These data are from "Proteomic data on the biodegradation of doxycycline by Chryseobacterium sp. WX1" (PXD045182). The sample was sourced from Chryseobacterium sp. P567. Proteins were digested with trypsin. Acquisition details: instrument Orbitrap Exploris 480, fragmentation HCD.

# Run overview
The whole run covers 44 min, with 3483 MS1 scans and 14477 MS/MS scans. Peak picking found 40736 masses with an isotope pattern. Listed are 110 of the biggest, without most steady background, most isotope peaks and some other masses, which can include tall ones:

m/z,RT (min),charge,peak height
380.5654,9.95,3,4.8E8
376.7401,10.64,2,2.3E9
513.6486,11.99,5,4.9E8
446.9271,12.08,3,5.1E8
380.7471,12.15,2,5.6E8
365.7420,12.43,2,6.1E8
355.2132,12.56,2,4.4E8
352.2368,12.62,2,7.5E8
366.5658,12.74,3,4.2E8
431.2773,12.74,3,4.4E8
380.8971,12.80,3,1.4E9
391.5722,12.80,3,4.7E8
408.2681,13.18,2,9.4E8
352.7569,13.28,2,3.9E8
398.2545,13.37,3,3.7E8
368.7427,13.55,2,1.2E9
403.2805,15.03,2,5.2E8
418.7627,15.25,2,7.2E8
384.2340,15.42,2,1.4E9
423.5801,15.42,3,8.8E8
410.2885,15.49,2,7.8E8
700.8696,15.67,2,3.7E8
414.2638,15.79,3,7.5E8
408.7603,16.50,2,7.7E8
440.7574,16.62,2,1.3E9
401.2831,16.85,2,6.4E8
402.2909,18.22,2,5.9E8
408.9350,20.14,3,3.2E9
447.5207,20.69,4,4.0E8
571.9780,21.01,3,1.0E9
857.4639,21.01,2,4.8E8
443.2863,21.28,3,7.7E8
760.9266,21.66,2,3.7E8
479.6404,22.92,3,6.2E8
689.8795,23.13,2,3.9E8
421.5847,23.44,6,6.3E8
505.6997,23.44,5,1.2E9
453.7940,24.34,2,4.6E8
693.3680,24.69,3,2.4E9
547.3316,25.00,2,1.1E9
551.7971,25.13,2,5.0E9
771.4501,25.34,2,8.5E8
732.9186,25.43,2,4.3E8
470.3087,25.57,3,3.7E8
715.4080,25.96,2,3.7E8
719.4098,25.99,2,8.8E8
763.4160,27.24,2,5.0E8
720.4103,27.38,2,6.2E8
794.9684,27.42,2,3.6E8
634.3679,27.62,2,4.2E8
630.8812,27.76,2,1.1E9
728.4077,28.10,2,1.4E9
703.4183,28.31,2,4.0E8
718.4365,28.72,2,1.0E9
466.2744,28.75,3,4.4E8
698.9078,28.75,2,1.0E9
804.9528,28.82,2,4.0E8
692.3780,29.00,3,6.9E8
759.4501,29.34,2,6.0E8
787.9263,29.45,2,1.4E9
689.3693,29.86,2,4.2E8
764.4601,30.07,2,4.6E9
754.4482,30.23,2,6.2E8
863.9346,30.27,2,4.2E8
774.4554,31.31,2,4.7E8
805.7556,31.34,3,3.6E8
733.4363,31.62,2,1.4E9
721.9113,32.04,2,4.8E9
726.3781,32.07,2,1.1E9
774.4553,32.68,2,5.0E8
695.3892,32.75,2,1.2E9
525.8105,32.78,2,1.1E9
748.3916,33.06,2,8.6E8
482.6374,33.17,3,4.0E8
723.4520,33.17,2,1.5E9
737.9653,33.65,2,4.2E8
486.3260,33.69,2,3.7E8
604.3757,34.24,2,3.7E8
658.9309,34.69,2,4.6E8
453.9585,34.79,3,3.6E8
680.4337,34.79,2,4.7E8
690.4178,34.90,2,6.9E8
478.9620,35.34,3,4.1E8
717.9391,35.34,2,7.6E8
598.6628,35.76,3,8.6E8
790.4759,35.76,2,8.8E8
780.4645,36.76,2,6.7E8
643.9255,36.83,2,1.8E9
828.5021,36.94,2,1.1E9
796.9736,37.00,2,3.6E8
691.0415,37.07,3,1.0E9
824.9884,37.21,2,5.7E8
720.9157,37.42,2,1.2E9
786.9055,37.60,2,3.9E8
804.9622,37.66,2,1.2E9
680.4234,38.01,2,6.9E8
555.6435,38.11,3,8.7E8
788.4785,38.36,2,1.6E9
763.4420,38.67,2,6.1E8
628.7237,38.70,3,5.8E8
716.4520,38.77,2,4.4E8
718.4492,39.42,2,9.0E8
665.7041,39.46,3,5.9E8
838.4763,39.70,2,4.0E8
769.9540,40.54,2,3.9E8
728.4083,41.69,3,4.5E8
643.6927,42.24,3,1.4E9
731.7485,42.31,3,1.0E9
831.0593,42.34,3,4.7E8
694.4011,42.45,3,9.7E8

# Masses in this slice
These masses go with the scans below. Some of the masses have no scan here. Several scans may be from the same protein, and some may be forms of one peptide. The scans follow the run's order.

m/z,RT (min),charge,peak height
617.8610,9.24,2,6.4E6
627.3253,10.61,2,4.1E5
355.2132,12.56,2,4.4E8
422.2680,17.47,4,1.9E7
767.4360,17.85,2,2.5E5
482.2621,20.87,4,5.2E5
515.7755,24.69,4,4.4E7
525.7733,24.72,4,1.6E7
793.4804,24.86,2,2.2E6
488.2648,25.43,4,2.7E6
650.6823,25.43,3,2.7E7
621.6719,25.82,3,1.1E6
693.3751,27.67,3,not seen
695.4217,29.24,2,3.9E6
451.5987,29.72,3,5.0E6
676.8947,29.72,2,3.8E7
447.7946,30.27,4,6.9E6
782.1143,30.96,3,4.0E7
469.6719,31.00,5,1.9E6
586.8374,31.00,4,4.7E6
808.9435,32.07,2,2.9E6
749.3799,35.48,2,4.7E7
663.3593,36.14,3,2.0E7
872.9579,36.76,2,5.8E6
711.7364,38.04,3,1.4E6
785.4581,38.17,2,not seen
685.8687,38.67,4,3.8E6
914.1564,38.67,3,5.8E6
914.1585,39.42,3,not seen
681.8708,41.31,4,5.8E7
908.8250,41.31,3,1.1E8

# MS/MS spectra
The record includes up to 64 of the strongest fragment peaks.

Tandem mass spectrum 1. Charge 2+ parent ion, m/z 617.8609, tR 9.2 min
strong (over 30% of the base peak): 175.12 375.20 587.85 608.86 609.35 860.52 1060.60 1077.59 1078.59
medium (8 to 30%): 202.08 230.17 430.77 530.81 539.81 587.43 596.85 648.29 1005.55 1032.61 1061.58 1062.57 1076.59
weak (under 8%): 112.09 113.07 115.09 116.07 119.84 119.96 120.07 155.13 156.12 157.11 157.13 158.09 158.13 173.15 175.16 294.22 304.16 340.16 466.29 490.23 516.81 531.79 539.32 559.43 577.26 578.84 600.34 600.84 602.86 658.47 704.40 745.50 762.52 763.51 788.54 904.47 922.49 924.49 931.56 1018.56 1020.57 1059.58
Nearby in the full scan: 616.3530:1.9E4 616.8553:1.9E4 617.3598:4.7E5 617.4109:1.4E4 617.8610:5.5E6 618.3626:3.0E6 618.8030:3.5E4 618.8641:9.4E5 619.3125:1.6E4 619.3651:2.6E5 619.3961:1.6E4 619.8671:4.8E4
Explained peaks:
y1 175.12
y2 304.16
y3 375.20
y4 490.23
y5 577.26
y6 648.29
b1 587.43
b2 658.47
b3 745.50
b4 860.52
b4^2 430.77
b5 931.56
b5^2 466.29
b6 1060.60
b6^2 530.81
y1-H2O 157.11
y1-NH3 158.09
a1 559.43
a6 1032.61
parent-H2O^2 608.86
parent-NH3^2 609.35
imm. R-NH3 112.09
cleaved tag 230.17
Plausible peptides:
1. (+229.16)-K(+229.16)ASDAER (prob. 0.99)
Source protein: OmpA family protein (EU348_11990, A0A411DNB2, Chryseobacterium indologenes)

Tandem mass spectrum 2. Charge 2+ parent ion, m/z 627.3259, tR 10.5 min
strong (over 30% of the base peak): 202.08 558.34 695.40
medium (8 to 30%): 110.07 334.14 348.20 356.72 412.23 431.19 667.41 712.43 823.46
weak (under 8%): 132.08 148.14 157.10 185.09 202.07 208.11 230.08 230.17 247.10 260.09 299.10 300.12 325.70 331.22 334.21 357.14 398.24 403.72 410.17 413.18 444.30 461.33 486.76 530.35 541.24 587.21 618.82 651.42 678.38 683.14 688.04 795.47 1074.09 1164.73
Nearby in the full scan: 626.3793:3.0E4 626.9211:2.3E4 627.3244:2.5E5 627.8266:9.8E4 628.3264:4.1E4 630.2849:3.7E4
Explained peaks:
y3 247.10
y4 334.14
y5 431.19
b1 331.22
b2 444.30
b3 558.34
b4 695.40
b5 823.46
b5^2 412.23
y3-NH3 230.08
y5-H2O 413.18
y6-H2O 541.24
b4-NH3 678.38
b5-NH3^2 403.72
a3 530.35
a4 667.41
a5 795.47
parent-NH3^2 618.82
int PS-CO 157.10
int PS 185.09
imm. H 110.07
cleaved tag 230.17
Plausible peptides:
1. (+229.16)-TLNHQPSNGG (prob. 0.99)
Source protein: DinB family protein (EU348_14585, A0A411DPV2, Chryseobacterium indologenes)

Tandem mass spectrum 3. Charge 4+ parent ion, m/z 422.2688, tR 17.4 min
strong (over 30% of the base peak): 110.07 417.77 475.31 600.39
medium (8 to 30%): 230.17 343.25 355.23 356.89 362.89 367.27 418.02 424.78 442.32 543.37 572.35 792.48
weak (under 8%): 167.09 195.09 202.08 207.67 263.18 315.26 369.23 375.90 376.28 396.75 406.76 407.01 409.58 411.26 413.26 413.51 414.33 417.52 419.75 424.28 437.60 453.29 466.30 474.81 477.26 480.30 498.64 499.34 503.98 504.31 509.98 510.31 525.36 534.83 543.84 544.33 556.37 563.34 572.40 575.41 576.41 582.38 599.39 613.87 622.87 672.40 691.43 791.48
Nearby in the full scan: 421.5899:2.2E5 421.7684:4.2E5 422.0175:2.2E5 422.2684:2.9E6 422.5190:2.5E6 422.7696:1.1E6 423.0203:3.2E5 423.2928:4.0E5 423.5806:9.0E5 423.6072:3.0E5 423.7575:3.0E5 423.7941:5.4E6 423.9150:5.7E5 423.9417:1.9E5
Explained peaks:
y1 376.28
y2^2 367.27
y3^2 424.78
y4^2 475.31
y5^2 543.84
y5^3 362.89
y6^2 572.35
y7^2 622.87
y8^2 672.40
b1 343.25
b2 442.32
b3 543.37
b4 600.39
b5^2 369.23
b6^2 419.75
b7^2 477.26
b8^3 437.60
y4-H2O^2 466.30
y5-H2O^2 534.83
y6-H2O^2 563.34
y7-H2O^2 613.87
b3-H2O 525.36
b4-H2O 582.38
a1 315.26
a2 414.33
a4 572.40
parent-H2O^4 417.77
int GH-CO 167.09
int GH 195.09
imm. H 110.07
cleaved tag 230.17
parent-H2O^4 M+1 418.02
Plausible peptides:
1. (+229.16)-LVTGHTDK(+229.16)K(+229.16) (prob. 0.99)
Source protein: OmpA family protein (EU348_11990, A0A411DNB2, Chryseobacterium indologenes)

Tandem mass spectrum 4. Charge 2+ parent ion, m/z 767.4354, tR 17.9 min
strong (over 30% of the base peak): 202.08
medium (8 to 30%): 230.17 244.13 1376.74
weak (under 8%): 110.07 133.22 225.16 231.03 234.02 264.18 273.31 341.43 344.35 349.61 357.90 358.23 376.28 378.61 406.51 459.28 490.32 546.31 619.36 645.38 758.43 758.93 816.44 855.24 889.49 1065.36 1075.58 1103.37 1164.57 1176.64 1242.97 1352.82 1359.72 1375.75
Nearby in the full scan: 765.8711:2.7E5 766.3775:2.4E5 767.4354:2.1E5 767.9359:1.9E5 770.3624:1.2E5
Explained peaks:
y1 376.28
y2 490.32
y3 619.36
y6 889.49
y8 1075.58
y9 1176.64
b1 358.23
b2 459.28
b3 546.31
b4 645.38
b6 816.44
parent-H2O^2 758.43
parent-NH3^2 758.93
int SVG 244.13
cleaved tag 230.17
Plausible peptides:
1. (+229.16)-QTSVGNVENK(+229.16) (prob. 0.99)
Source protein: OmpA family protein (EU348_11990, A0A411DNB2, Chryseobacterium indologenes)

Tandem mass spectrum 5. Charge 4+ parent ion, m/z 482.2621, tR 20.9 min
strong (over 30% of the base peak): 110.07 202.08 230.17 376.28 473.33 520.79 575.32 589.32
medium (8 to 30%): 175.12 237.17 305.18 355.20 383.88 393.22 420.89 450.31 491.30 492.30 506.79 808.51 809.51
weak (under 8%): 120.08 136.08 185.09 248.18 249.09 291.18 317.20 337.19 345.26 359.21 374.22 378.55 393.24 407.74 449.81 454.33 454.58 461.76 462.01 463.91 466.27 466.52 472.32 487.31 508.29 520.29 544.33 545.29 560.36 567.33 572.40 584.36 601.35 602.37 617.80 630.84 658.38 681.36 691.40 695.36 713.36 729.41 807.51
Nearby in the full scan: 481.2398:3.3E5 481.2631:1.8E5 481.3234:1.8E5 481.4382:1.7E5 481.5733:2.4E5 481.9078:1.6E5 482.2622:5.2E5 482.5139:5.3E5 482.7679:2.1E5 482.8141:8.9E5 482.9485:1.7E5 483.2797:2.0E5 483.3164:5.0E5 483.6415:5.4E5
Explained peaks:
y1 376.28
y2 473.33
y2^2 237.17
y3 602.37
b1 359.21
b2 545.29
b3 658.38
b4^2 407.74
b6^2 520.79
b7^2 589.32
b7^3 393.22
y3-H2O 584.36
parent-CH4SO^4 466.27
imm. H 110.07
cleaved tag 230.17
parent-CH4SO^4 M+1 466.52
Plausible peptides:
1. (+229.16)-EWIRPEHM(+15.99)EPK(+229.16) (prob. 0.99)
Source protein: DinB family protein (EU348_14585, A0A411DPV2, Chryseobacterium indologenes)

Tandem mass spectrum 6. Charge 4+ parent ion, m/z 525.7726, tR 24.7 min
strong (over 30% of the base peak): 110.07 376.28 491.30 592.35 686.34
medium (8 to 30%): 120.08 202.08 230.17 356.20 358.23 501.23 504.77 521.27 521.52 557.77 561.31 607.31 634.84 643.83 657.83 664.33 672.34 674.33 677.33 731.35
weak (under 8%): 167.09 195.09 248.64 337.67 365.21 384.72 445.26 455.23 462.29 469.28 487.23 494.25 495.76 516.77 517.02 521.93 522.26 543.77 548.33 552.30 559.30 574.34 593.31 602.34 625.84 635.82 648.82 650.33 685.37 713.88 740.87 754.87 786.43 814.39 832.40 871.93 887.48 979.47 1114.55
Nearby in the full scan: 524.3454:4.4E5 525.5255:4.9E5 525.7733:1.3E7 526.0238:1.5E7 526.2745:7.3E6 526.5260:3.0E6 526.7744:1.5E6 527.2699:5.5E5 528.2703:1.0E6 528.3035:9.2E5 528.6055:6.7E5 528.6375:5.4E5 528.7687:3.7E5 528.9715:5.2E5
Explained peaks: nothing assigned
Plausible peptides: no reliable match

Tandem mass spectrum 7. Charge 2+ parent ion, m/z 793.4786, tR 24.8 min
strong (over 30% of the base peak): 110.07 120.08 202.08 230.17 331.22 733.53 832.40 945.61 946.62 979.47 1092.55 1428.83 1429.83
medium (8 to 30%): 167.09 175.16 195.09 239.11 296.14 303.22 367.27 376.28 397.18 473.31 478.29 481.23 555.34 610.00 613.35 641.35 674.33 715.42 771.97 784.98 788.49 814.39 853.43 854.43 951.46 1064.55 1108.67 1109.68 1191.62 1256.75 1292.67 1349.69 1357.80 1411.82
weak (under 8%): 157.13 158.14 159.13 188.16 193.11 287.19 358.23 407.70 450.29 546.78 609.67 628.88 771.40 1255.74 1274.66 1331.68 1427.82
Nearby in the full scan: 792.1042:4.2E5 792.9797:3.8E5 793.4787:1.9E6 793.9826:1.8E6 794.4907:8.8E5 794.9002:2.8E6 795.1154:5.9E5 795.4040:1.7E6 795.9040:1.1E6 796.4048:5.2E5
Explained peaks:
y1 376.28
y2 733.53
y4 945.61
y4^2 473.31
y5 1108.67
y6 1255.74
b1 331.22
b2 478.29
b3 641.35
b5 853.43
a1 303.22
a2 450.29
a3 613.35
imm. F 120.08
cleaved tag 230.17
y4 M+1 946.62
Plausible peptides:
1. (+229.16)-TFYPDK(+229.16)K(+229.16) (prob. 0.75)
2. something else (prob. 0.25)
Source protein: UDP-N-acetylmuramate--L-alanine ligase (murC, A0A411DSA8, Chryseobacterium indologenes), if the peptide is right

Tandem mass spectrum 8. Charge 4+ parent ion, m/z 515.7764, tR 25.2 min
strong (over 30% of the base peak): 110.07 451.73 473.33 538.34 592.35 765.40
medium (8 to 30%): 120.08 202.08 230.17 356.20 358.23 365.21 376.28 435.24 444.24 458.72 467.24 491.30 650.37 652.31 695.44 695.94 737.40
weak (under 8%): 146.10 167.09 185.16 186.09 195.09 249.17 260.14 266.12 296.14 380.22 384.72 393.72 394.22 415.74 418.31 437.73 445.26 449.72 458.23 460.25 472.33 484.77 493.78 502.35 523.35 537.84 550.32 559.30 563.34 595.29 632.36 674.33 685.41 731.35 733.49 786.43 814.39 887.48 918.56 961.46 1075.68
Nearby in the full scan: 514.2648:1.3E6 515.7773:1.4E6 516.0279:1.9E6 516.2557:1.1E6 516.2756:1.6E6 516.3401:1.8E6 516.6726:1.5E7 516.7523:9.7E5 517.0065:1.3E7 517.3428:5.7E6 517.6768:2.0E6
Explained peaks:
y1 376.28
y2 491.30
y3 592.35
y4^2 365.21
y5 786.43
y5^2 393.72
y6 887.48
y6^2 444.24
y7^2 493.78
y8^2 550.32
b1 358.23
b2 445.26
b3 559.30
b4 674.33
b5 731.35
b6 814.39
b7 961.46
y4-H2O^2 356.20
y5-H2O^2 384.72
y6-H2O^2 435.24
y7-H2O^2 484.77
int GH-CO 167.09
int GH 195.09
int TGH 296.14
imm. H 110.07
imm. F 120.08
cleaved tag 230.17
Plausible peptides:
1. (+229.16)-QSNDGT(-18.01)FLVTGHTDK(+229.16) (prob. 0.85)
2. something else (prob. 0.15)
Source protein: OmpA family protein (EU348_11990, A0A411DNB2, Chryseobacterium indologenes)

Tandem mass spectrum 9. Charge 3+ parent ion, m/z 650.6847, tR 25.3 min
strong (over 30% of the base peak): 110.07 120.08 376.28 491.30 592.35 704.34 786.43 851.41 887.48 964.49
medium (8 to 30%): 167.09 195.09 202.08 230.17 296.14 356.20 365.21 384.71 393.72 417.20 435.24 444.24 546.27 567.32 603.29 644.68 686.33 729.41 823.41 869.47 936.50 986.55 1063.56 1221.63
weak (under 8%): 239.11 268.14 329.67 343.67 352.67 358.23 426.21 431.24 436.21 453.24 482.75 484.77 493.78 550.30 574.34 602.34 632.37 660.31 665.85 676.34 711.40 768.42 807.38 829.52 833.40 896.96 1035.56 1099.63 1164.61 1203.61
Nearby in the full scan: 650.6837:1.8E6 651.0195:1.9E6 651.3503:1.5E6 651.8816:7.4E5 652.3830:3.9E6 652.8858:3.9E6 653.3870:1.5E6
Compared with scan 8, this peptide measures about 110.04 Da lighter. The peaks in common include that scan's y2, y3, y4^2, y5, y5^2, y6, y6^2 and y7^2. Shifted by that mass: that scan's b6 to 704.34 (b5 here), b7 to 851.41 (b6 here).
Explained peaks:
y1 376.28
y2 491.30
y3 592.35
y4 729.41
y4^2 365.21
y5 786.43
y5^2 393.72
y6 887.48
y6^2 444.24
y7 986.55
y7^2 493.78
y8 1099.63
b2 431.24
b3 546.27
b4 603.29
b5 704.34
b6 851.41
b7 964.49
b8 1063.56
b9 1164.61
b10 1221.63
y3-H2O 574.34
y4-H2O 711.40
y4-H2O^2 356.20
y5-H2O 768.42
y5-H2O^2 384.71
y6-H2O 869.47
y6-H2O^2 435.24
y7-H2O^2 484.77
b5-H2O 686.33
b6-H2O 833.40
b10-H2O 1203.61
a5 676.34
a6 823.41
a7 936.50
a8 1035.56
parent-H2O^3 644.68
int GH-CO 167.09
int GH 195.09
int HT 239.11
int TGH 296.14
imm. H 110.07
imm. F 120.08
cleaved tag 230.17
Plausible peptides:
1. (+229.16)-SNDGTFLVTGHTDK(+229.16) (prob. 0.99)
Source protein: OmpA family protein (EU348_11990, A0A411DNB2, Chryseobacterium indologenes)

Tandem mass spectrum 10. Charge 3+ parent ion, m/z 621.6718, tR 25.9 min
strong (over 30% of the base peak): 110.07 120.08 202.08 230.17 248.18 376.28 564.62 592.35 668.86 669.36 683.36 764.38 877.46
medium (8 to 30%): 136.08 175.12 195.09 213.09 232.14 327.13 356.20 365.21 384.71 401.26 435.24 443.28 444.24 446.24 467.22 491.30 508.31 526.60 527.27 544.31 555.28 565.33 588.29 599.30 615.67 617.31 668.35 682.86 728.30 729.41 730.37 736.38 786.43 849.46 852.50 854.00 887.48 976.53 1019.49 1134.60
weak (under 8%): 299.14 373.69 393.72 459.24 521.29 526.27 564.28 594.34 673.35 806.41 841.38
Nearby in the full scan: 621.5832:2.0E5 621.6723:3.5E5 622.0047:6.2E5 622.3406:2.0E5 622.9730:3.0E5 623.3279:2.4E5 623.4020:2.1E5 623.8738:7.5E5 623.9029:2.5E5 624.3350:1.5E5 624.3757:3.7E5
Against scan 9, this peptide measures about 87.04 Da lighter. Recurring here: that scan's y2, y3, y4, y4^2, y5, y5^2, y6 and y6^2. Shifted by that mass: scan 9's b3 to 459.24 (b2 here), b5 to 617.31 (b4 here), b6 to 764.38 (b5 here), b7 to 877.46 (b6 here), b8 to 976.53 (b7 here).
Explained peaks:
y1 376.28
y2 491.30
y3 592.35
y4 729.41
y4^2 365.21
y5 786.43
y5^2 393.72
y6 887.48
y6^2 444.24
b2 459.24
b4 617.31
b5 764.38
b6 877.46
b7 976.53
b9 1134.60
y4-H2O^2 356.20
y5-H2O^2 384.71
y6-H2O^2 435.24
b4-H2O 599.30
a5 736.38
a6 849.46
parent-H2O^3 615.67
int GH 195.09
imm. H 110.07
imm. F 120.08
cleaved tag 230.17
Plausible peptides:
1. (+229.16)-NDGTFLVTGHTDK(+229.16) (prob. 0.99)
Source protein: OmpA family protein (EU348_11990, A0A411DNB2, Chryseobacterium indologenes)

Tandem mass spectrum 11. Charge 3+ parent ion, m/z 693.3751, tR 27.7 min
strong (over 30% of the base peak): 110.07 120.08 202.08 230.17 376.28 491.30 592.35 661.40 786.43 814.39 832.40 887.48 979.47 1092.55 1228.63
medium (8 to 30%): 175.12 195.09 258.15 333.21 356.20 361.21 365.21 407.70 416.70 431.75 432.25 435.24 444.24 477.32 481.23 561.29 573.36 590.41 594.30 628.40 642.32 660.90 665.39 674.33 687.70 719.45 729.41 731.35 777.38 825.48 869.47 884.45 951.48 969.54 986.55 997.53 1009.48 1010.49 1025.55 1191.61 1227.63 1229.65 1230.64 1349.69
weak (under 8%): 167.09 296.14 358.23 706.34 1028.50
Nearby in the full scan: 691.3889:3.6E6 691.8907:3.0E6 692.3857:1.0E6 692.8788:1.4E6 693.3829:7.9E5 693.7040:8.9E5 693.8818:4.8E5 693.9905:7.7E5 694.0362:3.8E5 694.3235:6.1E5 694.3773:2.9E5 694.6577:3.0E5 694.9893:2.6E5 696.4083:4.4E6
Against scan 8, this peptide measures about 18.03 Da heavier. Recurring here: scan 8's b5, y1, y2, y3, y4^2, y5, y6 and y6^2. Moved by the same mass: scan 8's b6 to 832.40, b7 to 979.47.
Explained peaks:
y1 376.28
y2 491.30
y3 592.35
y4 729.41
y4^2 365.21
y5 786.43
y6 887.48
y6^2 444.24
y7 986.55
b1 358.23
b4 674.33
b5 731.35
b6 832.40
b7 979.47
b8 1092.55
b11 1349.69
y4-H2O^2 356.20
y6-H2O 869.47
y6-H2O^2 435.24
b6-H2O 814.39
a7 951.48
parent-NH3^3 687.70
int GH-CO 167.09
int GH 195.09
int VTG 258.15
int TGH 296.14
imm. H 110.07
imm. F 120.08
cleaved tag 230.17
Plausible peptides:
1. (+229.16)-QSNDGTFLVTGHTDK(+229.16) (prob. 0.90)
Source protein: OmpA family protein (EU348_11990, A0A411DNB2, Chryseobacterium indologenes)

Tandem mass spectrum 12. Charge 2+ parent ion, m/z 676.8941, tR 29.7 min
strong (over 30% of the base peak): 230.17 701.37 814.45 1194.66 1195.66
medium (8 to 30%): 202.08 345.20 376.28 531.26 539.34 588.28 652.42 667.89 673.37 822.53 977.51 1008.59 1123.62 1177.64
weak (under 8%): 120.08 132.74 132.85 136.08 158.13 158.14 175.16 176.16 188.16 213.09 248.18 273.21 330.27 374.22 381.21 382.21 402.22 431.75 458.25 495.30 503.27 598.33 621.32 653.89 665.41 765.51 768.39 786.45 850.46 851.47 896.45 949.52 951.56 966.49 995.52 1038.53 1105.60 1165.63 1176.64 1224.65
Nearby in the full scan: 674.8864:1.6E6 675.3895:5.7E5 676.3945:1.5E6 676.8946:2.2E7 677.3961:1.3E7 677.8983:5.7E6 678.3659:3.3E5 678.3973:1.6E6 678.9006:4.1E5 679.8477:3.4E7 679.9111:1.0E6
Explained peaks:
y1 376.28
y2 539.34
y3 652.42
y4 765.51
y5 822.53
y6 951.56
y7 1008.59
b1 345.20
b2 402.22
b3 531.26
b4 588.28
b5 701.37
b6 814.45
b7 977.51
a2 374.22
a3 503.27
a5 673.37
a6 786.45
a7 949.52
parent-H2O^2 667.89
imm. Y 136.08
cleaved tag 230.17
Plausible peptides:
1. (+229.16)-N(+0.98)GEGLLYK(+229.16) (prob. 0.99)
Source protein: DinB family protein (EU348_14585, A0A411DPV2, Chryseobacterium indologenes)

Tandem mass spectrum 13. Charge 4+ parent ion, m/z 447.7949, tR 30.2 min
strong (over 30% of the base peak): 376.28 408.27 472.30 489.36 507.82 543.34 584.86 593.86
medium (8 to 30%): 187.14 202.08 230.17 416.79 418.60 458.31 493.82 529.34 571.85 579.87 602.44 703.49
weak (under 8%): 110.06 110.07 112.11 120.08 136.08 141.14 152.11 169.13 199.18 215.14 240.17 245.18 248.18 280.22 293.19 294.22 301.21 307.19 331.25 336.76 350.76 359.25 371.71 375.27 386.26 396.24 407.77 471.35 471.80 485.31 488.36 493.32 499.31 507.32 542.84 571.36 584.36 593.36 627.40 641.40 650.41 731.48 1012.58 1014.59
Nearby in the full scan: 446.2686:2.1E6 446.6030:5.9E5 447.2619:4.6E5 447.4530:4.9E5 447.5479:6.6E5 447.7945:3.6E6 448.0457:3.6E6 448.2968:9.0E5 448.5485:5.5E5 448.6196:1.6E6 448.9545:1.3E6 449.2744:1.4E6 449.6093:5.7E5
Explained peaks:
y1 376.28
y2 489.36
y2^2 245.18
y3 602.44
y4 703.49
b1^2 294.22
b2^2 350.76
b3^2 408.27
b4^2 472.30
b5^2 507.82
b6^2 543.34
b7^2 593.86
b8^2 650.41
y1-NH3 359.25
y2-H2O 471.35
b5-NH3^2 499.31
b7-H2O^2 584.86
b8-H2O^2 641.40
int TI-CO 187.14
int TI 215.14
cleaved tag 230.17
Plausible peptides:
1. (+229.16)-K(+229.16)LDQAATIIK(+229.16) (prob. 0.99)
Source protein: OmpA family protein (EU348_11990, A0A411DNB2, Chryseobacterium indologenes)

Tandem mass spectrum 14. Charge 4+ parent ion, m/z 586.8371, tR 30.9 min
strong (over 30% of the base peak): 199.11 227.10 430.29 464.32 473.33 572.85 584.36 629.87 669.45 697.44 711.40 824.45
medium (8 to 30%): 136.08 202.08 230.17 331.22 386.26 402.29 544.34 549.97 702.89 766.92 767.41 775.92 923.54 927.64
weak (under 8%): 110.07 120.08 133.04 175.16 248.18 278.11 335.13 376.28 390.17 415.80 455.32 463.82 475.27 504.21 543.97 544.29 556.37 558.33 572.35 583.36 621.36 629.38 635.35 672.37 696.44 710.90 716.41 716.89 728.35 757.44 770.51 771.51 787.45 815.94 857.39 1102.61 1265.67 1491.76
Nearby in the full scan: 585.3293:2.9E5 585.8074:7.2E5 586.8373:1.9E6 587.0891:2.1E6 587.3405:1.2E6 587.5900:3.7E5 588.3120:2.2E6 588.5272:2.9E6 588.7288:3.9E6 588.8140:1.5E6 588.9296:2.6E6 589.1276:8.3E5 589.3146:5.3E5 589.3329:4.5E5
Explained peaks:
y1 376.28
y2 473.33
y3^2 415.80
y4 927.64
y4^2 464.32
y5^2 544.34
y6^2 572.85
y7^2 629.87
y8^2 711.40
y9^2 775.92
y10^2 824.45
y10^3 549.97
b1 331.22
b2 430.29
b4 584.36
b5 697.44
b7 923.54
y2-H2O 455.32
y7-NH3^2 621.36
y8-NH3^2 702.89
y9-H2O^2 766.92
y9-NH3^2 767.41
y10-NH3^2 815.94
a2 402.29
a4 556.37
a5 669.45
int PE-CO 199.11
int PE 227.10
int YN 278.11
int YNG 335.13
int PEY 390.17
int PEYN 504.21
int GC(+57.02)PK(+229.16) 672.37
imm. C(cam) 133.04
imm. Y 136.08
cleaved tag 230.17
Plausible peptides:
1. (+229.16)-TVPGLPEYNGC(+57.02)PK(+229.16)PK(+229.16) (prob. 0.99)
Source protein: OmpA family protein (EU348_11990, A0A411DNB2, Chryseobacterium indologenes)

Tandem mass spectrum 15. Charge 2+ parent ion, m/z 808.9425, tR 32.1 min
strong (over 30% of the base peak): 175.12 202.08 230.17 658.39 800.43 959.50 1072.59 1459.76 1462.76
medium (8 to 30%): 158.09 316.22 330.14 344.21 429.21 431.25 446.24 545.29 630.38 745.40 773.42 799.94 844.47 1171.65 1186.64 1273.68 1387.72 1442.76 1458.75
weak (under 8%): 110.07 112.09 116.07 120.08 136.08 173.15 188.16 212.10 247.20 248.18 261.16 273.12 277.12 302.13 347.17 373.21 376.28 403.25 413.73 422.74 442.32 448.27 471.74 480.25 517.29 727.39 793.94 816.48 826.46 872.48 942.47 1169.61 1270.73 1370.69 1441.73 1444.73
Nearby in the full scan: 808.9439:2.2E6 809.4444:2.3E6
Explained peaks:
y1 175.12
y3 347.17
y4 446.24
y6 658.39
y7 773.42
y8 872.48
y11 1186.64
y12 1273.68
b1 344.21
b2 431.25
b3 545.29
b5 745.40
b6 844.47
b7 959.50
b8 1072.59
b9 1171.65
b10 1270.73
b12 1442.76
y1-NH3 158.09
y2-NH3 273.12
y3-NH3 330.14
y4-NH3 429.21
y11-NH3 1169.61
b5-H2O 727.39
b6-H2O 826.46
b7-NH3 942.47
a1 316.22
a2 403.25
a3 517.29
a6 816.48
parent-H2O^2 799.94
parent-NH3^2 800.43
int SVD 302.13
imm. R-NH3 112.09
cleaved tag 230.17
Plausible peptides:
1. (+229.16)-NSNLSVDLVVGDR (prob. 0.98)
Source protein: Patatin (EU348_19140, A0A411DS57, Chryseobacterium indologenes)

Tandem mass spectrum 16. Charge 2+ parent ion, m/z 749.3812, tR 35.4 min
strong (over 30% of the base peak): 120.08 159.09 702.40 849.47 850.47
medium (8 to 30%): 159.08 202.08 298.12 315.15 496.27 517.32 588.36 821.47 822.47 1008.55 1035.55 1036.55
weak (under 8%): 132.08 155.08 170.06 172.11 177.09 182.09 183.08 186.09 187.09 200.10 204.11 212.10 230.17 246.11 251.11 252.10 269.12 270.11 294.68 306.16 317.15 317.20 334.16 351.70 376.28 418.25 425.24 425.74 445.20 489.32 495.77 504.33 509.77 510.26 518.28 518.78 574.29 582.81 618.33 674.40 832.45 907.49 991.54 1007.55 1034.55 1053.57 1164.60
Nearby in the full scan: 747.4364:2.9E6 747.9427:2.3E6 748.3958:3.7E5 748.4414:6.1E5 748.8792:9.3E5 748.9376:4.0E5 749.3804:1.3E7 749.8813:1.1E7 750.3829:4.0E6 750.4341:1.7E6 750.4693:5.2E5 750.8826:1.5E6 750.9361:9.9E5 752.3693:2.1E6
Explained peaks:
y2 177.09
b1 317.20
b2 418.25
b3 517.32
b4 588.36
b5 702.40
b6 849.47
b7 1035.55
y2-H2O 159.08
y3-H2O 246.11
y4-H2O 317.15
y5-H2O 445.20
a3 489.32
a5 674.40
a6 821.47
a7 1007.55
int QA-CO 172.11
int AN 186.09
int QA 200.10
int FW-CO 306.16
int WQ 315.15
int FW 334.16
imm. F 120.08
imm. W 159.09
cleaved tag 230.17
a6 M+1 822.47
b6 M+1 850.47
Plausible peptides:
1. (+229.16)-STVANFWQASAS (prob. 0.99)
Source protein: OmpA family protein (EU348_11990, A0A411DNB2, Chryseobacterium indologenes)

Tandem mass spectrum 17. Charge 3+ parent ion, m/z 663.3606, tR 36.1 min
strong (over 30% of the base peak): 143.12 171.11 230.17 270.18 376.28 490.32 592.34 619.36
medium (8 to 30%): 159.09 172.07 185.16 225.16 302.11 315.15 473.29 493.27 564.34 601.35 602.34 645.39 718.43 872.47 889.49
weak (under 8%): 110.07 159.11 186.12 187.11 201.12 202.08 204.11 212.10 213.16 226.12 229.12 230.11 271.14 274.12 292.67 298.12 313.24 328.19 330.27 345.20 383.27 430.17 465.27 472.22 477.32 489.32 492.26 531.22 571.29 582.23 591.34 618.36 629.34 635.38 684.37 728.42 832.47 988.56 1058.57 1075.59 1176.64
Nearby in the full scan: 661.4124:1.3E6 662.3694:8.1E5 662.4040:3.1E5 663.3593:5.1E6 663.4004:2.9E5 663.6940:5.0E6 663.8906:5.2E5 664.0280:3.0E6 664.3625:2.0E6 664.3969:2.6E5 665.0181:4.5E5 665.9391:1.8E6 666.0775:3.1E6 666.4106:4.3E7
Relative to scan 4, the neutral mass is about 454.20 Da heavier. The peaks in common include that scan's y1, y2, y3, y6, y8 and y9.
Explained peaks:
y1 376.28
y2 490.32
y3 619.36
y4 718.43
y5 832.47
y6 889.49
y7 988.56
y8 1075.59
y9 1176.64
b2 171.11
b3 270.18
b4 383.27
b6 684.37
y2-NH3 473.29
y3-H2O 601.35
y3-NH3 602.34
y6-NH3 872.47
y8-NH3 1058.57
a2 143.12
int SV-CO 159.11
int GN 172.07
int LV-CO 185.16
int SV 187.11
int ID-CO 201.12
int QT-H2O 212.10
int LV 213.16
int ID 229.12
int QT 230.11
int VGN 271.14
int DW-CO 274.12
int DW 302.11
int WQ 315.15
int VID 328.19
int DWQ 430.17
int DWQT 531.22
imm. W 159.09
cleaved tag 230.17
Plausible peptides:
1. GLVIDWQTSVGNVENK(+229.16) (prob. 0.99)
Source protein: OmpA family protein (EU348_11990, A0A411DNB2, Chryseobacterium indologenes)

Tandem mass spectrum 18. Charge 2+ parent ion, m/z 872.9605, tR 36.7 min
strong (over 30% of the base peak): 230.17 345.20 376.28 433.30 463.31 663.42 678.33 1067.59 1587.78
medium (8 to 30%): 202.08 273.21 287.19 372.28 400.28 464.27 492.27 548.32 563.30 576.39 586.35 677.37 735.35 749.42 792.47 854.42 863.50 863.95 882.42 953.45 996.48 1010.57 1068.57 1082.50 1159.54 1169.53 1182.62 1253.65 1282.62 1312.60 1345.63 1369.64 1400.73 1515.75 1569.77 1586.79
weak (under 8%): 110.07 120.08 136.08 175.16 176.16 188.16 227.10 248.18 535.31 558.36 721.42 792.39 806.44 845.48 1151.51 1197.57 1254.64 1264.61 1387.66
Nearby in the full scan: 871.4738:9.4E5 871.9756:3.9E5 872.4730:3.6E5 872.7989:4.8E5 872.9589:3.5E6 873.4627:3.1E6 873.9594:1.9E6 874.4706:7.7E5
Explained peaks:
y1 376.28
y2 463.31
y3 576.39
y4 663.42
y5 792.47
y6 863.50
y7 1010.57
y8 1067.59
y9 1182.62
y10 1253.65
y11 1400.73
b1 345.20
b2 492.27
b3 563.30
b4 678.33
b5 735.35
b6 882.42
b7 953.45
b8 1082.50
b9 1169.53
b10 1282.62
b11 1369.64
b9-H2O 1151.51
b10-H2O 1264.61
a2 464.27
a3 535.31
a6 854.42
parent-H2O^2 863.95
imm. F 120.08
cleaved tag 230.17
Plausible peptides:
1. (+229.16)-DFADGFAESLSK(+229.16) (prob. 0.99)
Source protein: UDP-N-acetylmuramate--L-alanine ligase (murC, A0A411DSA8, Chryseobacterium indologenes)

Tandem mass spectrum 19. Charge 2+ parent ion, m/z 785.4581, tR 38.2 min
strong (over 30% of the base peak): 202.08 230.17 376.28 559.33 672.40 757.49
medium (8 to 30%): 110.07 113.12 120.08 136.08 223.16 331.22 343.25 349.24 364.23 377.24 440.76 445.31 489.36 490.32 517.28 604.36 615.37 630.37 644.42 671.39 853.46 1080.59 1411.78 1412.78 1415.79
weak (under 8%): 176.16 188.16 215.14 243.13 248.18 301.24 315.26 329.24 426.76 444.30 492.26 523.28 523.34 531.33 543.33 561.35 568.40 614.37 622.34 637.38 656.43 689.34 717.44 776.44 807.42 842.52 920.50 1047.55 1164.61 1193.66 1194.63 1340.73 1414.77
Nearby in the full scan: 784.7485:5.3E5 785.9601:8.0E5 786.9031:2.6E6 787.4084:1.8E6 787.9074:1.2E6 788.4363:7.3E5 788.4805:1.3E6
Explained peaks:
y1 376.28
y2 523.34
y3 637.38
y5 853.46
y8 1080.59
y9 1193.66
b1 377.24
b2 490.32
b4 604.36
b5 717.44
b8 1047.55
b9 1194.63
a1 349.24
parent-H2O^2 776.44
imm. F 120.08
cleaved tag 230.17
Plausible peptides:
1. (+229.16)-FLGGISENFK(+229.16) (prob. 0.99)
Source protein: UDP-N-acetylmuramate--L-alanine ligase (murC, A0A411DSA8, Chryseobacterium indologenes)

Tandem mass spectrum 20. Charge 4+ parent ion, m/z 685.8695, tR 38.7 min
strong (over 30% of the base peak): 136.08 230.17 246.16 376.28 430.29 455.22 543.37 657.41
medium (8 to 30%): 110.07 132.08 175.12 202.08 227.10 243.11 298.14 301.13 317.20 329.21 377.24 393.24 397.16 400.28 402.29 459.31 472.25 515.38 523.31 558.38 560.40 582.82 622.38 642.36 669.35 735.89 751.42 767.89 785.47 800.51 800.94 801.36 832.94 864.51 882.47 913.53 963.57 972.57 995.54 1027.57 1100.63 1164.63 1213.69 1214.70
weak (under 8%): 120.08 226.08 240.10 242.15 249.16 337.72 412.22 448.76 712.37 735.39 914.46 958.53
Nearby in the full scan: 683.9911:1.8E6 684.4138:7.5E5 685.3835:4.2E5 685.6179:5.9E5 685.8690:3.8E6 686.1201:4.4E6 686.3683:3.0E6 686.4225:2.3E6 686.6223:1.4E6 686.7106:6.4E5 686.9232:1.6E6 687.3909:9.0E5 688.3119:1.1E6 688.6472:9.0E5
Explained peaks:
y1 376.28
y2 523.31
y3 622.38
y4 751.42
y5 864.51
y6 1027.57
y7 1164.63
y7^2 582.82
y9^2 712.37
y11^2 832.94
y12^2 914.46
b1 317.20
b2 430.29
b3 543.37
b4 657.41
b5 785.47
b6 913.53
y2-CH4SO 459.31
y3-CH4SO 558.38
y5-CH4SO 800.51
y6-CH4SO 963.57
y7-CH4SO 1100.63
y10-NH3^2 767.89
y11-CH4SO^2 800.94
y12-CH4SO^2 882.47
a2 402.29
a3 515.38
int LQ 242.15
int NQ 243.11
int HY 301.13
int C(+57.02)VH 397.16
imm. H 110.07
imm. Y 136.08
cleaved tag 230.17
Plausible peptides:
1. (+229.16)-SLINQQYLQC(+57.02)VHYLEVM(+15.99)K(+229.16) (prob. 0.99)
Source protein: DinB family protein (EU348_14585, A0A411DPV2, Chryseobacterium indologenes)

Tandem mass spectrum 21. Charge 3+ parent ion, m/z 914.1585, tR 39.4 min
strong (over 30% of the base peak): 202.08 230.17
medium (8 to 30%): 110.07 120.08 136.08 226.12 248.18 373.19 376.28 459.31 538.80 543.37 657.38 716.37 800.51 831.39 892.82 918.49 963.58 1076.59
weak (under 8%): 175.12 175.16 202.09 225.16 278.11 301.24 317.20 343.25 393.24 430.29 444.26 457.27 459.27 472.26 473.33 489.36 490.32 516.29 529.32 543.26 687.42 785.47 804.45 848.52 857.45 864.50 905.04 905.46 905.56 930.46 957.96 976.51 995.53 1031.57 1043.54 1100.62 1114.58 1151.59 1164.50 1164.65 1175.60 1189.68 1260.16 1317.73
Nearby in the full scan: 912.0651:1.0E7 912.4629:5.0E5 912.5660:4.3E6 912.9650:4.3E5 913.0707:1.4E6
The same neutral mass as scan 20, in a different charge state. The peaks in common include scan 20's b1, b2, b3, b5, y1 and y5.
Explained peaks:
y1 376.28
y5 864.50
b1 317.20
b2 430.29
b3 543.37
b5 785.47
b7 1076.59
b8 1189.68
b9 1317.73
b12^2 857.45
b14^2 995.53
y2-CH4SO 459.31
y4-CH4SO 687.42
y5-CH4SO 800.51
y6-CH4SO 963.58
y7-CH4SO 1100.62
y12-H2O^2 905.46
b13-NH3^2 930.46
parent-CH4SO^3 892.82
int HYLE 543.26
imm. H 110.07
imm. Y 136.08
cleaved tag 230.17
Plausible peptides:
1. (+229.16)-SLINQQYLQC(+57.02)VHYLEVM(+15.99)K(+229.16) (prob. 0.99)
Source protein: DinB family protein (EU348_14585, A0A411DPV2, Chryseobacterium indologenes)

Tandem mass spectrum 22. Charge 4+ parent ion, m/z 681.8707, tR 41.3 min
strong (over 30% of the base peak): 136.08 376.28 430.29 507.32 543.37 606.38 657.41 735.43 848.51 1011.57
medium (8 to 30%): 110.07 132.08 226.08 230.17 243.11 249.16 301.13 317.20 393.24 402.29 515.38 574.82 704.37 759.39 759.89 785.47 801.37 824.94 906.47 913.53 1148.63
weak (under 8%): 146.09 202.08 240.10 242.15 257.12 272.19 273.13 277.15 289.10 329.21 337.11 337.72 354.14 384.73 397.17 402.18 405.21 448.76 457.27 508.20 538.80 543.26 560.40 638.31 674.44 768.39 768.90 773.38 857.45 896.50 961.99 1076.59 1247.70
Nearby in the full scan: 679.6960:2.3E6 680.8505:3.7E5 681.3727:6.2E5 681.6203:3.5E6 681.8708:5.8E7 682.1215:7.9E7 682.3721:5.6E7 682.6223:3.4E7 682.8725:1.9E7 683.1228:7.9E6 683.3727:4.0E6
Relative to scan 20, the neutral mass is about 16.00 Da lighter. Recurring here: scan 20's b1, b2, b3, b4, b5, b6 and y1. Moved by the same mass: that scan's y2 to 507.32, y3 to 606.38, y4 to 735.43, y5 to 848.51, y6 to 1011.57.
Explained peaks:
y1 376.28
y2 507.32
y3 606.38
y4 735.43
y5 848.51
y6 1011.57
y7 1148.63
y7^2 574.82
y8 1247.70
y9^2 704.37
y11^2 824.94
y12^2 906.47
b1 317.20
b2 430.29
b3 543.37
b4 657.41
b5 785.47
b6 913.53
b7 1076.59
b12^2 857.45
y10-H2O^2 759.39
y10-NH3^2 759.89
y13-NH3^2 961.99
b6-NH3 896.50
a2 402.29
a3 515.38
int LQ 242.15
int NQ 243.11
int YL-CO 249.16
int QQ 257.12
int HY-CO 273.13
int YL 277.15
int QC(+57.02) 289.10
int HY 301.13
int C(+57.02)VH 397.17
int LQC(+57.02) 402.18
int QYL 405.21
imm. H 110.07
imm. Y 136.08
cleaved tag 230.17
Plausible peptides:
1. (+229.16)-SLINQQYLQC(+57.02)VHYLEVMK(+229.16) (prob. 0.99)
Source protein: DinB family protein (EU348_14585, A0A411DPV2, Chryseobacterium indologenes)

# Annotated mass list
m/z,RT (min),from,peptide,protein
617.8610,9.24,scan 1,(+229.16)-K(+229.16)ASDAER,OmpA family protein (A0A411DNB2)
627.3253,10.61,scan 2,(+229.16)-TLNHQPSNGG,DinB family protein (A0A411DPV2)
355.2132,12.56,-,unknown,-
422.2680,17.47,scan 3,(+229.16)-LVTGHTDK(+229.16)K(+229.16),OmpA family protein (A0A411DNB2)
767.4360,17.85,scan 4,(+229.16)-QTSVGNVENK(+229.16),OmpA family protein (A0A411DNB2)
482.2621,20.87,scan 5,(+229.16)-EWIRPEHM(+15.99)EPK(+229.16),DinB family protein (A0A411DPV2)
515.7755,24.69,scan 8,(+229.16)-QSNDGT(-18.01)FLVTGHTDK(+229.16),OmpA family protein (A0A411DNB2)
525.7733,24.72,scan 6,unknown,-
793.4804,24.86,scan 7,(+229.16)-TFYPDK(+229.16)K(+229.16) (uncertain),"murC, if the peptide is right"
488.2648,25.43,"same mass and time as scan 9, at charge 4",(+229.16)-SNDGTFLVTGHTDK(+229.16),OmpA family protein (A0A411DNB2)
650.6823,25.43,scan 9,(+229.16)-SNDGTFLVTGHTDK(+229.16),OmpA family protein (A0A411DNB2)
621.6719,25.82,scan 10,(+229.16)-NDGTFLVTGHTDK(+229.16),OmpA family protein (A0A411DNB2)
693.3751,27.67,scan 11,(+229.16)-QSNDGTFLVTGHTDK(+229.16),OmpA family protein (A0A411DNB2)
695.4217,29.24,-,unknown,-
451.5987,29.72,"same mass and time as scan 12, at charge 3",(+229.16)-N(+0.98)GEGLLYK(+229.16),DinB family protein (A0A411DPV2)
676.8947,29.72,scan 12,(+229.16)-N(+0.98)GEGLLYK(+229.16),DinB family protein (A0A411DPV2)
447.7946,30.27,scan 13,(+229.16)-K(+229.16)LDQAATIIK(+229.16),OmpA family protein (A0A411DNB2)
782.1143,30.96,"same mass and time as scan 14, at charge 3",(+229.16)-TVPGLPEYNGC(+57.02)PK(+229.16)PK(+229.16),OmpA family protein (A0A411DNB2)
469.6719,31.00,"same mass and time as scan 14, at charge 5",(+229.16)-TVPGLPEYNGC(+57.02)PK(+229.16)PK(+229.16),OmpA family protein (A0A411DNB2)
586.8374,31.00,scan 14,(+229.16)-TVPGLPEYNGC(+57.02)PK(+229.16)PK(+229.16),OmpA family protein (A0A411DNB2)
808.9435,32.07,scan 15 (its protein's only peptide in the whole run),(+229.16)-NSNLSVDLVVGDR,Patatin (A0A411DS57) (rests on one peptide)
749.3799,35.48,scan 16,(+229.16)-STVANFWQASAS,OmpA family protein (A0A411DNB2)
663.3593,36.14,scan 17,GLVIDWQTSVGNVENK(+229.16),OmpA family protein (A0A411DNB2)
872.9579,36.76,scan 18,(+229.16)-DFADGFAESLSK(+229.16),murC
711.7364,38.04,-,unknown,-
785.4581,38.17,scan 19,(+229.16)-FLGGISENFK(+229.16),murC
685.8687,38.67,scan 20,(+229.16)-SLINQQYLQC(+57.02)VHYLEVM(+15.99)K(+229.16),DinB family protein (A0A411DPV2)
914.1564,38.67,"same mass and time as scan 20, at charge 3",(+229.16)-SLINQQYLQC(+57.02)VHYLEVM(+15.99)K(+229.16),DinB family protein (A0A411DPV2)
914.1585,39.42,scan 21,(+229.16)-SLINQQYLQC(+57.02)VHYLEVM(+15.99)K(+229.16),DinB family protein (A0A411DPV2)
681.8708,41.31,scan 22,(+229.16)-SLINQQYLQC(+57.02)VHYLEVMK(+229.16),DinB family protein (A0A411DPV2)
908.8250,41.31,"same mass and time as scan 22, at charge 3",(+229.16)-SLINQQYLQC(+57.02)VHYLEVMK(+229.16),DinB family protein (A0A411DPV2)

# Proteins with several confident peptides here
- Scans 1, 3, 4, 8, 9, 10, 11, 13, 14, 16 and 17: 10 peptides of OmpA family protein (EU348_11990, A0A411DNB2, Chryseobacterium indologenes). These scans cover residues 83-98, 211-222, 331-345, 375-400 and 446-452 of its 503 residues.
- Scans 2, 5, 12, 20, 21 and 22: 4 peptides of DinB family protein (EU348_14585, A0A411DPV2, Chryseobacterium indologenes). These scans cover residues 31-40, 101-111 and 121-146 of its 187 residues.
- Scans 18 and 19: 2 peptides of UDP-N-acetylmuramate--L-alanine ligase (murC, A0A411DSA8, Chryseobacterium indologenes). These scans cover residues 143-152 and 363-374 of its 452 residues. Scan 7 may belong here too.